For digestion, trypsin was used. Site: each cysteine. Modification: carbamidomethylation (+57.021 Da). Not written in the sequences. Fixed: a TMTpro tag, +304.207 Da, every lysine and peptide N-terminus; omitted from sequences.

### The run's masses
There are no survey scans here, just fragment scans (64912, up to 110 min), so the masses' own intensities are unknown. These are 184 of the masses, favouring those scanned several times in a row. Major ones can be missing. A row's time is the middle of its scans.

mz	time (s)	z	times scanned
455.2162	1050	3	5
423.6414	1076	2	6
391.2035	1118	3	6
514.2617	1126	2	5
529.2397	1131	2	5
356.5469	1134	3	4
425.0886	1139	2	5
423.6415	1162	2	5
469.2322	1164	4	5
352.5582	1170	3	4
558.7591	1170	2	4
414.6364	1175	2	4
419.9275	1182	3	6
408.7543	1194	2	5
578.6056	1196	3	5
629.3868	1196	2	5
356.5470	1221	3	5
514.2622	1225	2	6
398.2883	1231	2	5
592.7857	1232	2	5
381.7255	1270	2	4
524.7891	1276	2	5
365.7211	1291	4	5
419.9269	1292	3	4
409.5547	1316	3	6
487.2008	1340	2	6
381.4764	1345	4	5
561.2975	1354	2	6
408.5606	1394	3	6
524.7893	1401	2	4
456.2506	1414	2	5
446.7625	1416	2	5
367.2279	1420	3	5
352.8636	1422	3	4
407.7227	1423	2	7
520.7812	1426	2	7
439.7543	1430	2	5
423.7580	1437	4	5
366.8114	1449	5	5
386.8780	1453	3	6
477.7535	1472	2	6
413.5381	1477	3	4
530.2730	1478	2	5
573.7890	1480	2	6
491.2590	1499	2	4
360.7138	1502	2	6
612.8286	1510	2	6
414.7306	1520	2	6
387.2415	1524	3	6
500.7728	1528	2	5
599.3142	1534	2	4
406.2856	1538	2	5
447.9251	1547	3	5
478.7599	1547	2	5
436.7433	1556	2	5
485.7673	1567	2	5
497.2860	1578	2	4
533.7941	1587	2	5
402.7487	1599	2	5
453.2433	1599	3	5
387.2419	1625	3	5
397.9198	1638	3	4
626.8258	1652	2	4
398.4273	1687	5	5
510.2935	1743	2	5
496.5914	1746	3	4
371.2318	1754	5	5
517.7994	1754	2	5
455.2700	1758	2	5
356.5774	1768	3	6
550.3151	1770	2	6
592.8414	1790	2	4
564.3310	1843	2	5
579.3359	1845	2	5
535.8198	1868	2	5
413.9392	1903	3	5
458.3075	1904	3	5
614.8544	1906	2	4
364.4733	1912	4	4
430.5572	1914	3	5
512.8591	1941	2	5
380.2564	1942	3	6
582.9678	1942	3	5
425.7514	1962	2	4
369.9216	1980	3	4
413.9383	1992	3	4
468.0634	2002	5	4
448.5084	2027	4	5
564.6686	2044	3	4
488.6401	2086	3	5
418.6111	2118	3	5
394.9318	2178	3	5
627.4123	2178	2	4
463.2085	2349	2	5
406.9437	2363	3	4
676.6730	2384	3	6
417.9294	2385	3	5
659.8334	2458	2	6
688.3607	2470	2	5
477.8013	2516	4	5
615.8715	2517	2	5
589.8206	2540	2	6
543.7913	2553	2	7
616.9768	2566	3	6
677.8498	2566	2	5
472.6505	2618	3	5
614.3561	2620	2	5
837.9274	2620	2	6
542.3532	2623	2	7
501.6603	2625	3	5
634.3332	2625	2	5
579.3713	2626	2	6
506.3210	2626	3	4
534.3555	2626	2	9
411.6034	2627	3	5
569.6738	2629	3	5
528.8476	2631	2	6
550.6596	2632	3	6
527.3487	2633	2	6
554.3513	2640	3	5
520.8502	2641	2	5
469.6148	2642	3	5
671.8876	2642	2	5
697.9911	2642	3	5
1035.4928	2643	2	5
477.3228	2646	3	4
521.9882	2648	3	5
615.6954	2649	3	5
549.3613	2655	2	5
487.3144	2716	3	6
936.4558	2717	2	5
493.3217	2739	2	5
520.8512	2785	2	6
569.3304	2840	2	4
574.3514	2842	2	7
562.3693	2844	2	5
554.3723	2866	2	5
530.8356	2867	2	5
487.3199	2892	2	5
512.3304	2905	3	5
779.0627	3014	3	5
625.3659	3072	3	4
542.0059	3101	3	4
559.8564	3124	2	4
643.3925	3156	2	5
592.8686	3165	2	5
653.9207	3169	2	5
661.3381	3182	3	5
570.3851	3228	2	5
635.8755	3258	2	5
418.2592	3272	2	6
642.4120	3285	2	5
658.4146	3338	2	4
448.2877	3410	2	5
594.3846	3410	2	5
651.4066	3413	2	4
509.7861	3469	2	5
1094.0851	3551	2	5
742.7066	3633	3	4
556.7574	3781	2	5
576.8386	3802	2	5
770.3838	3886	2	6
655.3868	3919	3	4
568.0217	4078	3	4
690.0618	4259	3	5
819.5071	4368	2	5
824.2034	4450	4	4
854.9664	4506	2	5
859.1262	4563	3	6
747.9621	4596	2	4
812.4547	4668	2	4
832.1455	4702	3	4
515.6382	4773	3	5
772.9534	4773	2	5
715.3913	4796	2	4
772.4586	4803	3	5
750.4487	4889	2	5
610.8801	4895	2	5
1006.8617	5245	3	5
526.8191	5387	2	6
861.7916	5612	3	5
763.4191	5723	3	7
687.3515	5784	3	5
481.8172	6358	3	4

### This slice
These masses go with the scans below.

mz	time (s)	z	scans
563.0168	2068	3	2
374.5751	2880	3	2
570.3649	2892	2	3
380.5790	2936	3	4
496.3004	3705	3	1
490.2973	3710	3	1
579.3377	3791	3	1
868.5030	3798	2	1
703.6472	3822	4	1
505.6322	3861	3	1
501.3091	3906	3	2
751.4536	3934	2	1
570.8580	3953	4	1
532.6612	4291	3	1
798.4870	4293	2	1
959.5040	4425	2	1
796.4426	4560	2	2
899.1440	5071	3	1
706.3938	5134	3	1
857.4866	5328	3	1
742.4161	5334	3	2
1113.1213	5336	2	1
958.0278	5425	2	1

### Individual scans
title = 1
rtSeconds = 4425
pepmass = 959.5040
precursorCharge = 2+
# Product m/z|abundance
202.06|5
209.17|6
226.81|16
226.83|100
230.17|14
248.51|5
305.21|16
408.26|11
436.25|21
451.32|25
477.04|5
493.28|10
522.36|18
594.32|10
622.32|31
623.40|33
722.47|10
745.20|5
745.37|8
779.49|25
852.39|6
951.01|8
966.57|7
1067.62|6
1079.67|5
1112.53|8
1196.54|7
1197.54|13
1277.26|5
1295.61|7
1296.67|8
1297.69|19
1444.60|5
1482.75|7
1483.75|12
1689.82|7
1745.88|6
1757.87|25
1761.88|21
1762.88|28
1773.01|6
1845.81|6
Assignment: not identified

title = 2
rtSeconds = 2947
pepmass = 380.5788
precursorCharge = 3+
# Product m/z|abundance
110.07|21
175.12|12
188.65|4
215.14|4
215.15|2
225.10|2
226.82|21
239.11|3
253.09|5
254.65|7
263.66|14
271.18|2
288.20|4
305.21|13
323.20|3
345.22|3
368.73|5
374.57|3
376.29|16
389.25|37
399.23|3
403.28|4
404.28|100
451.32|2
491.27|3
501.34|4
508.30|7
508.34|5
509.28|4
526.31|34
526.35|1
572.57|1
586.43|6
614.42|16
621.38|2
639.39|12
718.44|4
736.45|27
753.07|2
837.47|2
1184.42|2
Assignment: VPLHTLR
Assignment confidence: 0.99
Could also be: none close
Identified fragments:
immonium H	110.07
y1	175.12
int(TL)	215.14
int(HT)	239.11
y4-H2O²⁺	254.65
y4²⁺	263.66
y2-NH3	271.18
y2	288.20
cleaved tag	305.21
y6²⁺	368.73
precursor-H2O³⁺	374.57
a1	376.29
y3	389.25
b1	404.28
b2	501.34
y4-H2O	508.30
y4-NH3	509.28
y4	526.31
a3	586.43
b3	614.42
y5-H2O	621.38
y5	639.39
y6-H2O	718.44
y6	736.45

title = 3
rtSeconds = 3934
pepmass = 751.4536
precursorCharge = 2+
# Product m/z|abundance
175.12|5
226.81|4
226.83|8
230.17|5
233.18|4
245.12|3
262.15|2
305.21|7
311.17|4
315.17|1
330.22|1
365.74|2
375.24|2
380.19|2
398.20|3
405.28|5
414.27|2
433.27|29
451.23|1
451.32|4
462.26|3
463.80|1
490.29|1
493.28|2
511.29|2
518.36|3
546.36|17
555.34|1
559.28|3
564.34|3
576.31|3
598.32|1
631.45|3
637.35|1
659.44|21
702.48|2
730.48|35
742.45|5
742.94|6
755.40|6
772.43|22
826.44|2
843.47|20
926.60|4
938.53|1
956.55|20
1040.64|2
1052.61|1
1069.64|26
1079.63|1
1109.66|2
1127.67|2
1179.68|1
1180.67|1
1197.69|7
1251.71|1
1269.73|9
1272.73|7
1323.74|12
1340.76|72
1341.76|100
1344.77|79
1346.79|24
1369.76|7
Assignment: QLLAPVNSISR
Assignment confidence: 0.99
Could also be: none close
Identified fragments:
y1	175.12
y2-NH3	245.12
y2	262.15
cleaved tag	305.21
int(PVN)	311.17
int(NSI)	315.17
y3	375.24
int(PVNS)	398.20
a1	405.28
b1	433.27
y4	462.26
int(PVNSI)	511.29
a2	518.36
b2	546.36
y5-NH3	559.28
y5	576.31
int(PVNSIS)	598.32
a3	631.45
b3	659.44
a4	702.48
b4	730.48
precursor-H2O²⁺	742.45
precursor-NH3²⁺	742.94
y7-NH3	755.40
y7	772.43
y8-NH3	826.44
y8	843.47
b6	926.60
y9-H2O	938.53
y9	956.55
b7	1040.64
y10-NH3	1052.61
y10	1069.64
b8-H2O	1109.66
b8	1127.67

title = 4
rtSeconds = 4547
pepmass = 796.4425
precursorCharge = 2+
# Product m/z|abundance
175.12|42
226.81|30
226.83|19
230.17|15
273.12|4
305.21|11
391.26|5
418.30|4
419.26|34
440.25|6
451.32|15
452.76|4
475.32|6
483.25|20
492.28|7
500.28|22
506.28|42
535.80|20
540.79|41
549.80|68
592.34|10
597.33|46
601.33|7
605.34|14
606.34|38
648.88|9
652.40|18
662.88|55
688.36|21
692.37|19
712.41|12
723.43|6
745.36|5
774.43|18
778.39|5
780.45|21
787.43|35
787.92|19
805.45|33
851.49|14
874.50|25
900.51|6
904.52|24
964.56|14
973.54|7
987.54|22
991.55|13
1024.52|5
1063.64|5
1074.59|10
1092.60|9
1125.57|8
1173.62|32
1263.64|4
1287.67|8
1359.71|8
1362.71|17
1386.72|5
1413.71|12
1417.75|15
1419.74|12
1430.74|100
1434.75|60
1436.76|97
Assignment: NWSLVSTPLDR
Assignment confidence: 0.99
Could also be: none close
Identified fragments:
y1	175.12
y2-NH3	273.12
cleaved tag	305.21
a1	391.26
b1	419.26
y4-NH3	483.25
y4	500.28
y5	601.33
b2	605.34
y6	688.36
b3	692.37
y7	787.43
precursor-NH3²⁺	787.92
b4	805.45
y8	900.51
b5	904.52
b6-H2O	973.54
y9	987.54
b6	991.55
b7-H2O	1074.59
b7	1092.60
y10	1173.62

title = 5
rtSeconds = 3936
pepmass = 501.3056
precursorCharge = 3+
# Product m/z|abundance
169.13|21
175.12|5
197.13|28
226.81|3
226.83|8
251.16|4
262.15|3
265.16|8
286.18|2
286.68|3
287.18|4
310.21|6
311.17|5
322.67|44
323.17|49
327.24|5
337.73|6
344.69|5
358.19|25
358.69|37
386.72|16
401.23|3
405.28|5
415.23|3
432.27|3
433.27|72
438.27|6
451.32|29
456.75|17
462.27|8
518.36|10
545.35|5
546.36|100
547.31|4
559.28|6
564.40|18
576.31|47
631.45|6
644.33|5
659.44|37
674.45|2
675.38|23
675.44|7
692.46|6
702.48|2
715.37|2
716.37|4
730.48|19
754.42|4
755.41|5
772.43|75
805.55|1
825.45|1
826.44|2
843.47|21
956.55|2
The same neutral mass as scan 3, at another charge and at about the same time. The peaks in common include that scan's b4, y1, y2, y4, y5, y7, y8 and y9.
Assignment: QLLAPVNSISR
Assignment confidence: 0.99
Could also be: none close
Identified fragments:
int(PV-CO)	169.13
y1	175.12
int(PV)	197.13
y2	262.15
int(PVN)	311.17
y7²⁺	386.72
a1	405.28
b1	433.27
y4	462.27
a2	518.36
b2	546.36
y5-NH3	559.28
y5	576.31
a3	631.45
b3	659.44
y6	675.38
a4	702.48
b4	730.48
y7-H2O	754.42
y7-NH3	755.41
y7	772.43
y8-H2O	825.45
y8-NH3	826.44
y8	843.47
y9	956.55

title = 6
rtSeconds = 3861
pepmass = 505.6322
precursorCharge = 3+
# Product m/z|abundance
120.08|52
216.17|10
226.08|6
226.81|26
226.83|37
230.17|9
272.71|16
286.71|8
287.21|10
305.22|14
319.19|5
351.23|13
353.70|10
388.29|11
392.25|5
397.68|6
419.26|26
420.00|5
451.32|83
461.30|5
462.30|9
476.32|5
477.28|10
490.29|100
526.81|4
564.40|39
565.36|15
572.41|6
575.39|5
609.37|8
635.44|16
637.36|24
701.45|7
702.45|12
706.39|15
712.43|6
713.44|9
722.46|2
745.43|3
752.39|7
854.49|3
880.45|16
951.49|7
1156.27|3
Assignment: NAFS[Formyl]QALK
Assignment confidence: 0.90
Could also be: none close
Identified fragments:
immonium F	120.08
cleaved tag	305.22
b1	419.26
y1	451.32
a2	462.30
b2	490.29
y2	564.40
a3	609.37
y3	635.44
b3	637.36
b4	752.39
b5	880.45
b6	951.49

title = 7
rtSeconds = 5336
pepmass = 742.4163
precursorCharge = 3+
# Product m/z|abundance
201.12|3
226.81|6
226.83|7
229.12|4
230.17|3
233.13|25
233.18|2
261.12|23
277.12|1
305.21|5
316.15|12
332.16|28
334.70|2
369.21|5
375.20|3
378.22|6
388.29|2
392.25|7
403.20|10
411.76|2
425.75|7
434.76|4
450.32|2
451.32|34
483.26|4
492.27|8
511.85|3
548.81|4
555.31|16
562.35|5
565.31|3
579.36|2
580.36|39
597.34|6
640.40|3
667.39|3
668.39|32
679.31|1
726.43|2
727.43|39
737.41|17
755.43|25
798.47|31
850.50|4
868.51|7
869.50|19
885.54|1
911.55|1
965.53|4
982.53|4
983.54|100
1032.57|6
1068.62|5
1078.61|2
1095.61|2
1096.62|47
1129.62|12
Assignment: SYLSLDLPYAAFEK
Assignment confidence: 0.99
Could also be: none close
Identified fragments:
int(LS)	201.12
int(LD)	229.12
int(PY-CO)	233.13
int(PY)	261.12
int(FE)	277.12
cleaved tag	305.21
int(SLD)	316.15
int(PYA)	332.16
b1	392.25
int(PYAA)	403.20
y1	451.32
b2	555.31
y2-H2O	562.35
y7²⁺	565.31
y2	580.36
a3	640.40
b3	668.39
int(PYAAFE)	679.31
y3	727.43
b4-H2O	737.41
b4	755.43
y4	798.47
b5-H2O	850.50
b5	868.51
y5	869.50
b6-H2O	965.53
b6	983.54
y6	1032.57
a7	1068.62
b7-H2O	1078.61
b7	1096.62
y7	1129.62

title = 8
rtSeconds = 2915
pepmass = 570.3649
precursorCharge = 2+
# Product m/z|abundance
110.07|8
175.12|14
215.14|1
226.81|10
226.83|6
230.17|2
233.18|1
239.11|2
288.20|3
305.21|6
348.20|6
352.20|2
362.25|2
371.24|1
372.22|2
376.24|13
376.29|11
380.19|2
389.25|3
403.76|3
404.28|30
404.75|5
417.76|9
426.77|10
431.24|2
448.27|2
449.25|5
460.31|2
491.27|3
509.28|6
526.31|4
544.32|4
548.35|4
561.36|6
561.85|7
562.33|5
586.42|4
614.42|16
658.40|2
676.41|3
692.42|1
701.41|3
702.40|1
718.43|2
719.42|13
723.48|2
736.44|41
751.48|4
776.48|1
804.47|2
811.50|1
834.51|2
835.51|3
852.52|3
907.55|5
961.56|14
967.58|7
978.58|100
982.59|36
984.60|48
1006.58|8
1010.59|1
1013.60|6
The same neutral mass as scan 2, at another charge. Shared peaks include that scan's b1, b3, y1, y2, y3, y4 and y6.
Assignment: VPLHTLR
Assignment confidence: 0.99
Could also be: none close
Identified fragments:
immonium H	110.07
y1	175.12
y2	288.20
cleaved tag	305.21
int(PLH)	348.20
int(LHT)	352.20
y3-H2O	371.24
y3-NH3	372.22
b4²⁺	376.24
a1	376.29
y3	389.25
b1	404.28
b5-H2O²⁺	417.76
b5²⁺	426.77
int(PLHT)	449.25
y4-NH3	509.28
y4	526.31
precursor-H2O²⁺	561.36
precursor-NH3²⁺	561.85
int(PLHTL)	562.33
a3	586.42
b3	614.42
y6-H2O	718.43
y6-NH3	719.42
a4	723.48
y6	736.44
b4	751.48
b5-H2O	834.51
b5	852.52

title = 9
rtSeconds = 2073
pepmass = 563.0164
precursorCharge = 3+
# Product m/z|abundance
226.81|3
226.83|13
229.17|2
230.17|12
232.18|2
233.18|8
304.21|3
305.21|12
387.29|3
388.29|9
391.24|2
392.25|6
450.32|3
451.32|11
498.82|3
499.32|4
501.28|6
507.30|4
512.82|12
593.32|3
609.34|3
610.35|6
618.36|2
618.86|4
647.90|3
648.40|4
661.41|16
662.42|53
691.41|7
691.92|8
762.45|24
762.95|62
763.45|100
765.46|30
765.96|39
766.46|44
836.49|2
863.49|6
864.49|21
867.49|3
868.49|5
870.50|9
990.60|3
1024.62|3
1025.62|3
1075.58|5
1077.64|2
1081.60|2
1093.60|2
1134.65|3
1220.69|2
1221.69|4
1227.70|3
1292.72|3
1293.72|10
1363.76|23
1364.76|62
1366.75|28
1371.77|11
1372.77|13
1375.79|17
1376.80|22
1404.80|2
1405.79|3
Assignment: SGSGKPNK
Assignment confidence: 0.85
Could also be: other, 0.15
Identified fragments:
cleaved tag	305.21
b1	392.25
y1	451.32
b4	593.32
b7-NH3²⁺	610.35
b7²⁺	618.86
y7²⁺	648.40
y3	662.42
b5	1025.62

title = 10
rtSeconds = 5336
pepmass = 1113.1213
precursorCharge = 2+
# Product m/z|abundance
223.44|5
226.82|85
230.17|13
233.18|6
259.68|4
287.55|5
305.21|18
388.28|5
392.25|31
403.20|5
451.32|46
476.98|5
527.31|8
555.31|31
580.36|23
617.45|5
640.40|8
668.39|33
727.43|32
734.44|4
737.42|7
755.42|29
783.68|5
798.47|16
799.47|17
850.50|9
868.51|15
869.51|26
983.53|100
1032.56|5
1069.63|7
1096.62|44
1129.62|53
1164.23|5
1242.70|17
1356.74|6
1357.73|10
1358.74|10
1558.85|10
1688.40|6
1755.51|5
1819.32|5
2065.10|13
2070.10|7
Same neutral mass as scan 7, in a different charge state and at about the same time. Shared peaks include that scan's b7, y1, y2, y3, y4, y5, y6 and y7.
Assignment: SYLSLDLPYAAFEK
Assignment confidence: 0.99
Could also be: none close
Identified fragments:
cleaved tag	305.21
b1	392.25
int(PYAA)	403.20
y1	451.32
a2	527.31
b2	555.31
y2	580.36
a3	640.40
b3	668.39
y3	727.43
b4-H2O	737.42
b4	755.42
y4	798.47
b5-H2O	850.50
b5	868.51
y5	869.51
b6	983.53
y6	1032.56
b7	1096.62
y7	1129.62
y8	1242.70
b9	1356.74
y9	1357.73
y9 13C	1358.74

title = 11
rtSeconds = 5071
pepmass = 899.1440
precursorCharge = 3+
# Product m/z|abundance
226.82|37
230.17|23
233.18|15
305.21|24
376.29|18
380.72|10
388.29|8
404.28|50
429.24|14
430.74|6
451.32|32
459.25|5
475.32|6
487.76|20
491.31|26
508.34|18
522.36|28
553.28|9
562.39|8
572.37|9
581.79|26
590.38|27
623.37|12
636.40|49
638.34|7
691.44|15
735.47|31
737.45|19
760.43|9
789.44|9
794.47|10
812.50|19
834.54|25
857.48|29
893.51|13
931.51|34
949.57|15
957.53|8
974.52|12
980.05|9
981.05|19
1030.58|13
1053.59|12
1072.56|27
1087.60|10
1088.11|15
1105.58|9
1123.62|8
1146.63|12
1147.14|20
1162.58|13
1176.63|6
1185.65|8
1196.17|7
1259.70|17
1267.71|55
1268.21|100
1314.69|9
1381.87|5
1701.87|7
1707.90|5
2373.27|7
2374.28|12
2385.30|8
Assignment: GIAQDAGGMGLMIAFTPHDGK
Assignment confidence: 0.99
Could also be: none close
Identified fragments:
cleaved tag	305.21
y4²⁺	380.72
y5²⁺	429.24
y1	451.32
b2	475.32
y2-NH3	491.31
y2	508.34
y3	623.37
y4	760.43
b5	789.44
y5	857.48
b8	974.52
b10	1162.58
y8	1176.63

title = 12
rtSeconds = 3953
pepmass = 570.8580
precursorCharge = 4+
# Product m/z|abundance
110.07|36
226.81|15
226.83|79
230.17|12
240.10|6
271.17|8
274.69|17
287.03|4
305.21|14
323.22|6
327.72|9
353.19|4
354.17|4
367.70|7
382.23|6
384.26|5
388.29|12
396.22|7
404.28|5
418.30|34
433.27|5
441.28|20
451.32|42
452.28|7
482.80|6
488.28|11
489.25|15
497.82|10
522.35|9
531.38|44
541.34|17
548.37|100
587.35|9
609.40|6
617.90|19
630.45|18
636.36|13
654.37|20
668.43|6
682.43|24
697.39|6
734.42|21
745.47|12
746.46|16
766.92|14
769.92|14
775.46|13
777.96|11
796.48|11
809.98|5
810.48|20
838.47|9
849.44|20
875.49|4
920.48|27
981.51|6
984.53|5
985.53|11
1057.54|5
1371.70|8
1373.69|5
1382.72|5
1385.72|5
Assignment: LLVN[Deamidated]GKEQQIPK
Assignment confidence: 0.98
Could also be: none close
Identified fragments:
y2²⁺	274.69
cleaved tag	305.21
b1	418.30
y1	451.32
b2	531.38
y2	548.37
b6²⁺	617.90
b3	630.45
b7²⁺	682.43
b4	745.47
b8²⁺	746.46
b9²⁺	810.48

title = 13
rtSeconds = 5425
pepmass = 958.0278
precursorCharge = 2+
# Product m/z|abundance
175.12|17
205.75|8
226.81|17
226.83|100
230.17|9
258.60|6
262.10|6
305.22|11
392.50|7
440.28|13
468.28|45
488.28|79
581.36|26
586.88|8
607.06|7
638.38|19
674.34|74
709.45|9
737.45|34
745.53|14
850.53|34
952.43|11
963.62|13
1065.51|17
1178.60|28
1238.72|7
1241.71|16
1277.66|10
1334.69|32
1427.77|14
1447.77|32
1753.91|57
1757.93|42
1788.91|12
Assignment: YLGVLLYDADAIER
Assignment confidence: 0.99
Could also be: none close
Identified fragments:
y1	175.12
cleaved tag	305.22
a1	440.28
b1	468.28
y4	488.28
b2	581.36
b3	638.38
y6	674.34
a4	709.45
b4	737.45
b5	850.53
y8	952.43
b6	963.62
y9	1065.51
y10	1178.60
b8	1241.71
y11	1277.66
y12	1334.69
b10	1427.77
y13	1447.77

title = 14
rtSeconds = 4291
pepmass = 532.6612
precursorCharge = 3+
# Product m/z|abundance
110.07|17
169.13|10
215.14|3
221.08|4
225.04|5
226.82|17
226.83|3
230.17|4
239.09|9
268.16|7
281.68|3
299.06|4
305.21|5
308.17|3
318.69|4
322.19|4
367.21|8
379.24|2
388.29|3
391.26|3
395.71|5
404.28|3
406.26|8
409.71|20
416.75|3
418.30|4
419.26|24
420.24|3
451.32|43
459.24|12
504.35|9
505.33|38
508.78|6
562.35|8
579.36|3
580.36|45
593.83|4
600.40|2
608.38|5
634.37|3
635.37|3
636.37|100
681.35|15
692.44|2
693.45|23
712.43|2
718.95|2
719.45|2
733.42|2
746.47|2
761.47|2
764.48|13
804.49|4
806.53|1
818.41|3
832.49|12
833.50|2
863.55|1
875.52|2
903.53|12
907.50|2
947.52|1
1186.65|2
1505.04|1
Assignment: TVMPVALEK
Assignment confidence: 0.99
Could also be: none close
Identified fragments:
int(PVA)	268.16
y2-H2O²⁺	281.68
cleaved tag	305.21
b1	406.26
y1	451.32
b2	505.33
y2-H2O	562.35
y2	580.36
a3	608.38
b3	636.37
y3	693.45
b4	733.42
y4-H2O	746.47
y4	764.48
a5	804.49
b5	832.49
y5	863.55
b6	903.53
Looks chimeric with: DFNHVVIGHILEK, charge 4, m/z 533.06; its peaks: b3 681.35, y4 806.53, b4 818.41, b8 1186.65

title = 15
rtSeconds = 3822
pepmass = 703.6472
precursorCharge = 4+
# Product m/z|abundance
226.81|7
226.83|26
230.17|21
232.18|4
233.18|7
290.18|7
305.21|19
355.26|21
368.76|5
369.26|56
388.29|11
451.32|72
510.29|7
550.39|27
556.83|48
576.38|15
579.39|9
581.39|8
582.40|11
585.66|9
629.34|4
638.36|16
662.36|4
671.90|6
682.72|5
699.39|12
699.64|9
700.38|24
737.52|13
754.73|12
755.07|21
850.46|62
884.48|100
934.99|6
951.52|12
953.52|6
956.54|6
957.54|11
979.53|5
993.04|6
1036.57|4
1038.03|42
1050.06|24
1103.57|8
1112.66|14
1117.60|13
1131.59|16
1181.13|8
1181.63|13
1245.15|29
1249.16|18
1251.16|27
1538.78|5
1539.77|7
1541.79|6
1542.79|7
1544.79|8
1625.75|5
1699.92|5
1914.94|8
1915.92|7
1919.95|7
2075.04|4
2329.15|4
Assignment: KPYDYPRPEMVNYVK
Assignment confidence: 0.99
Could also be: none close
Identified fragments:
cleaved tag	305.21
b1²⁺	369.26
y1	451.32
b7³⁺	510.29
y2	550.39
b4²⁺	556.83
b9³⁺	585.66
b10³⁺	629.34
b5²⁺	638.36
b11³⁺	662.36
precursor-NH3⁴⁺	699.39
precursor-NH3⁴⁺ 13C	699.64
b12³⁺	700.38
b1	737.52
b13³⁺	754.73
b13³⁺ 13C	755.07
y11²⁺	850.46
b10-NH3²⁺	934.99
b11²⁺	993.04
y14²⁺	1038.03
b12²⁺	1050.06
b4	1112.66
b13²⁺	1131.59
b14²⁺	1181.13
b14²⁺ 13C	1181.63
y11	1699.92
y14	2075.04

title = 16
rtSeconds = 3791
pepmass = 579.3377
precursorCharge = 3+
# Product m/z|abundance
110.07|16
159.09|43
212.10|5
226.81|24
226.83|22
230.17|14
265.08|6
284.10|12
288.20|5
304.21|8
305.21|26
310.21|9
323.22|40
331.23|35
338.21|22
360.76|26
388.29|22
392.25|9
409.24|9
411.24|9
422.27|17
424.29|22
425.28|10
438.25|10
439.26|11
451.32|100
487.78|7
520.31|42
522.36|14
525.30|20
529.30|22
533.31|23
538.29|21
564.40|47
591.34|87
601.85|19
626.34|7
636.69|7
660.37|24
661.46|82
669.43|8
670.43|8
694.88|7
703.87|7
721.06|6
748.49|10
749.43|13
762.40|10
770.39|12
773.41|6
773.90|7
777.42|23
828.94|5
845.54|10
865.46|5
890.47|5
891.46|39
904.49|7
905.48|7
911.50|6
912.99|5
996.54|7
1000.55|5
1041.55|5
Assignment: SQAWNPSPLK
Assignment confidence: 0.99
Could also be: none close
Identified fragments:
immonium W	159.09
int(NP)	212.10
cleaved tag	305.21
y3²⁺	331.23
b1	392.25
y1	451.32
b2	520.31
y2	564.40
b3	591.34
y3	661.46
y4	748.49
a4	749.43
b4	777.42
y5	845.54
b5	891.46

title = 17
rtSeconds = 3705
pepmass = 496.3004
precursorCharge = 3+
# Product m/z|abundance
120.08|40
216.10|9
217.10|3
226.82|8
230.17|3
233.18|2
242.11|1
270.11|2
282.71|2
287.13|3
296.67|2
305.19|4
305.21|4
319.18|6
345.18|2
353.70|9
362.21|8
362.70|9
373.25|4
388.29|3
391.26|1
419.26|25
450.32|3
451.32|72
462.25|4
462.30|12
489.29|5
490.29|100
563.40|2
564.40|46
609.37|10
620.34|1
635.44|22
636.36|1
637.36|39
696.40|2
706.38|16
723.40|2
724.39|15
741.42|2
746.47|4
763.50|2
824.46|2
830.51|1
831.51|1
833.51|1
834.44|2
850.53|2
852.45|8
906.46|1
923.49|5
Relative to scan 6, the neutral mass is about 28.00 Da lighter. Recurring here: scan 6's b1, b2, b3, y1, y2 and y3. Moved by the same mass: that scan's b4 to 724.39, b5 to 852.45, b6 to 923.49.
Assignment: NAFSQALK
Assignment confidence: 0.99
Could also be: none close
Identified fragments:
immonium F	120.08
int(SQ)	216.10
y2²⁺	282.71
int(SQA)	287.13
cleaved tag	305.21
a1	391.26
b1	419.26
y1	451.32
a2	462.30
b2	490.29
y2	564.40
a3	609.37
b3-NH3	620.34
y3	635.44
b3	637.36
a4	696.40
b4-H2O	706.38
b4	724.39
y4-NH3	746.47
y4	763.50
a5	824.46
y5-NH3	833.51
b5-H2O	834.44
y5	850.53
b5	852.45
b6-NH3	906.46
b6	923.49

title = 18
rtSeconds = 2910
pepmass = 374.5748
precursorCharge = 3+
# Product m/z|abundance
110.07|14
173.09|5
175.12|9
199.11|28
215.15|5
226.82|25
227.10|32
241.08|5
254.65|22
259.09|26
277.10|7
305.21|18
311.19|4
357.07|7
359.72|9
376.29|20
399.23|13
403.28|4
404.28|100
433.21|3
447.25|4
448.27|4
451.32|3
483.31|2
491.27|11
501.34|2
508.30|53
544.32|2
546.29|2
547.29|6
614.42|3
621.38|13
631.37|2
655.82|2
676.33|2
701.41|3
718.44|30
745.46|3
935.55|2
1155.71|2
Against scan 2, this peptide measures about 18.01 Da lighter. Recurring here: scan 2's b1, b2, b3 and y1. Shifted by that mass, divided by the ion's charge: scan 2's y4 to 508.30, y4²⁺ to 254.65, y5 to 621.38, y6 to 718.44, y6²⁺ to 359.72.
Assignment: VPLHT[Dehydrated]LR
Assignment confidence: 0.85
Could also be: other, 0.15
Identified fragments:
immonium H	110.07
y1	175.12
y4²⁺	254.65
cleaved tag	305.21
y5²⁺	311.19
y6²⁺	359.72
a1	376.29
b1	404.28
y4-NH3	491.27
b2	501.34
y4	508.30
int(PLHT[Dehydrated]L)	544.32
b3	614.42
y5	621.38
y6-NH3	701.41
y6	718.44

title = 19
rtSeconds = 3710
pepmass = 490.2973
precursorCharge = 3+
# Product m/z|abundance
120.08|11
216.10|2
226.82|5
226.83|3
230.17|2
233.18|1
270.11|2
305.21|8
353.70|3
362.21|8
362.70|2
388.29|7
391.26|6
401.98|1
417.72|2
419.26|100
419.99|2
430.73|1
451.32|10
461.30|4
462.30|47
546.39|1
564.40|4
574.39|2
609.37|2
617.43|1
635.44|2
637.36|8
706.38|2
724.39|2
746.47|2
Relative to scan 17, the neutral mass is about 18.01 Da lighter. The peaks in common include that scan's b1, b3, y1, y2 and y3. Shifted by that mass: that scan's b4 to 706.38.
Assignment: NAFS[Dehydrated]QALK
Assignment confidence: 0.90
Could also be: none close
Identified fragments:
immonium F	120.08
cleaved tag	305.21
a1	391.26
b1	419.26
y1	451.32
a2	462.30
y2-H2O	546.39
y2	564.40
a3	609.37
y3-H2O	617.43
y3	635.44
b3	637.36
b4	706.38
y4-NH3	746.47

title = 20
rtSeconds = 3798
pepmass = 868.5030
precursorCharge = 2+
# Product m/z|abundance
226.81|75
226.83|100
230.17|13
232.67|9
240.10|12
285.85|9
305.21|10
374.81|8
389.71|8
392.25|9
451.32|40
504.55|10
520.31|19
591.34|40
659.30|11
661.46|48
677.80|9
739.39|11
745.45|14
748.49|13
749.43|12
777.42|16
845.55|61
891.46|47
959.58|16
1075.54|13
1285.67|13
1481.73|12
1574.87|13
The same neutral mass as scan 16, in a different charge state and at about the same time. Recurring here: that scan's b2, b3, b4, b5, y1, y3, y4 and y5.
Assignment: SQAWNPSPLK
Assignment confidence: 0.99
Could also be: none close
Identified fragments:
cleaved tag	305.21
b1	392.25
y1	451.32
b2	520.31
b3	591.34
y3	661.46
y4	748.49
a4	749.43
b4	777.42
y5	845.55
b5	891.46
y6	959.58
b7	1075.54
b9	1285.67

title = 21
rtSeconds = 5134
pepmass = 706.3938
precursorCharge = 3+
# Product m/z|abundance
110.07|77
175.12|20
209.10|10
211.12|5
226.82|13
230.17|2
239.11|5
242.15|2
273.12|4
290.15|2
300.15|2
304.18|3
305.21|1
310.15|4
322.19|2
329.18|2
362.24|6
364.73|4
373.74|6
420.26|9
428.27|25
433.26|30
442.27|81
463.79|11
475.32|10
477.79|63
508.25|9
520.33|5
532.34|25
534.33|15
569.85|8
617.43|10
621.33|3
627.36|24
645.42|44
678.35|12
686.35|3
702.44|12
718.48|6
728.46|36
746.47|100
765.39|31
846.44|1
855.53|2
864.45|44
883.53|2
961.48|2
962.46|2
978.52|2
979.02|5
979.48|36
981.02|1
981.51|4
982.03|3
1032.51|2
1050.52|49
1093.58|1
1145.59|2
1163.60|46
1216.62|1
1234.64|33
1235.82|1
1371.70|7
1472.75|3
Assignment: GIGLTHALADVSGLAFDR
Assignment confidence: 0.99
Could also be: none close
Identified fragments:
immonium H	110.07
y1	175.12
int(HA)	209.10
int(TH-CO)	211.12
int(TH)	239.11
int(GLA)	242.15
y2-NH3	273.12
y2	290.15
int(LAD)	300.15
cleaved tag	305.21
int(THA)	310.15
int(HAL)	322.19
int(SGLA)	329.18
b1	362.24
b6-H2O²⁺	433.26
b6²⁺	442.27
b2	475.32
b7²⁺	477.79
y4	508.25
b3	532.34
b8²⁺	534.33
b9²⁺	569.85
a4	617.43
y5	621.33
b10²⁺	627.36
b4	645.42
y6	678.35
y13²⁺	686.35
a5	718.48
b5-H2O	728.46
b5	746.47
y7	765.39
y8-H2O	846.44
a6	855.53
y8	864.45
b6	883.53
y9-H2O	961.48
y9-NH3	962.46
y9	979.48
y10-H2O	1032.51
y10	1050.52
y11-H2O	1145.59
y11	1163.60
y12-H2O	1216.62
y12	1234.64
y13	1371.70
y14	1472.75

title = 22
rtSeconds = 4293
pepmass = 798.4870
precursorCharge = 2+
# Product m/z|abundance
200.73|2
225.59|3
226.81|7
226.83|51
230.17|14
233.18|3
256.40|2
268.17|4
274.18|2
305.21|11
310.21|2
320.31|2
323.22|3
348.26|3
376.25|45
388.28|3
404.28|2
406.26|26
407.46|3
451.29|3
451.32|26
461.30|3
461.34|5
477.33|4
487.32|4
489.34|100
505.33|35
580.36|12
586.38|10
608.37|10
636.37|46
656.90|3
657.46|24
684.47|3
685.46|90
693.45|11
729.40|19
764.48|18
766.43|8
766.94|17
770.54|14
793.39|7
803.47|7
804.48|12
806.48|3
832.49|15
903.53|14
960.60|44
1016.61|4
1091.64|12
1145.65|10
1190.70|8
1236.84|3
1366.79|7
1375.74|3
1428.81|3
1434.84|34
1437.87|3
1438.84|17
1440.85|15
Same neutral mass as scan 14, at another charge and at about the same time. Recurring here: scan 14's b2, b3, b5, b6, y1, y2, y3 and y4.
Assignment: TVMPVALEK
Assignment confidence: 0.99
Could also be: none close
Identified fragments:
int(PVA)	268.17
cleaved tag	305.21
b1	406.26
y1	451.32
a2	477.33
b2-H2O	487.32
b2	505.33
y2	580.36
a3	608.37
b3	636.37
y3	693.45
y4	764.48
b5	832.49
b6	903.53
y6	960.60
b7	1016.61
y7	1091.64
b8	1145.65
y8	1190.70

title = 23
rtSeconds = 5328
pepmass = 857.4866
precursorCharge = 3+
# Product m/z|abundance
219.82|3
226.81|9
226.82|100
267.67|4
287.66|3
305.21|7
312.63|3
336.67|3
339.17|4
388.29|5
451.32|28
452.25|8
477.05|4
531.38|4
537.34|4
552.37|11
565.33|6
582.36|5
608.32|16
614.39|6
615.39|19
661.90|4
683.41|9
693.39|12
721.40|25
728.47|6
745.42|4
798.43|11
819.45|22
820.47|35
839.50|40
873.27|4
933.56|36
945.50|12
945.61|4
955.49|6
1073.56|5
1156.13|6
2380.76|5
Assignment: SSEIVIPPGSLLQFDMTK
Assignment confidence: 0.99
Could also be: none close
Identified fragments:
cleaved tag	305.21
int(PPGS)	339.17
y1	451.32
int(PPGSL)	452.25
y2	552.37
int(PPGSLL)	565.33
b3	608.32
y3	683.41
b4	721.40
y4	798.43
y12²⁺	819.45
b5	820.47
b6	933.56
y5	945.50
y6	1073.56

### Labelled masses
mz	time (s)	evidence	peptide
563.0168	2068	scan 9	SGSGKPNK
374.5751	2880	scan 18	VPLHT[Dehydrated]LR
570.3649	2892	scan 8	VPLHTLR
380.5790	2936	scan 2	VPLHTLR
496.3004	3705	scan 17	NAFSQALK
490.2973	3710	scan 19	NAFS[Dehydrated]QALK
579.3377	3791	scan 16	SQAWNPSPLK
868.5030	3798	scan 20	SQAWNPSPLK
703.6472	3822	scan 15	KPYDYPRPEMVNYVK
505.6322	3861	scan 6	NAFS[Formyl]QALK
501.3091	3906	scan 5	QLLAPVNSISR
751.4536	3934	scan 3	QLLAPVNSISR
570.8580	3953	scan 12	LLVN[Deamidated]GKEQQIPK
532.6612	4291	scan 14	TVMPVALEK
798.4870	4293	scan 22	TVMPVALEK
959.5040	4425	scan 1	unknown
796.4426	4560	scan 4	NWSLVSTPLDR
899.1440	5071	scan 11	GIAQDAGGMGLMIAFTPHDGK
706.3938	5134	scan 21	GIGLTHALADVSGLAFDR
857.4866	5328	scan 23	SSEIVIPPGSLLQFDMTK
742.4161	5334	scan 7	SYLSLDLPYAAFEK
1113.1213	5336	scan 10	SYLSLDLPYAAFEK
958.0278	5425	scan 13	YLGVLLYDADAIER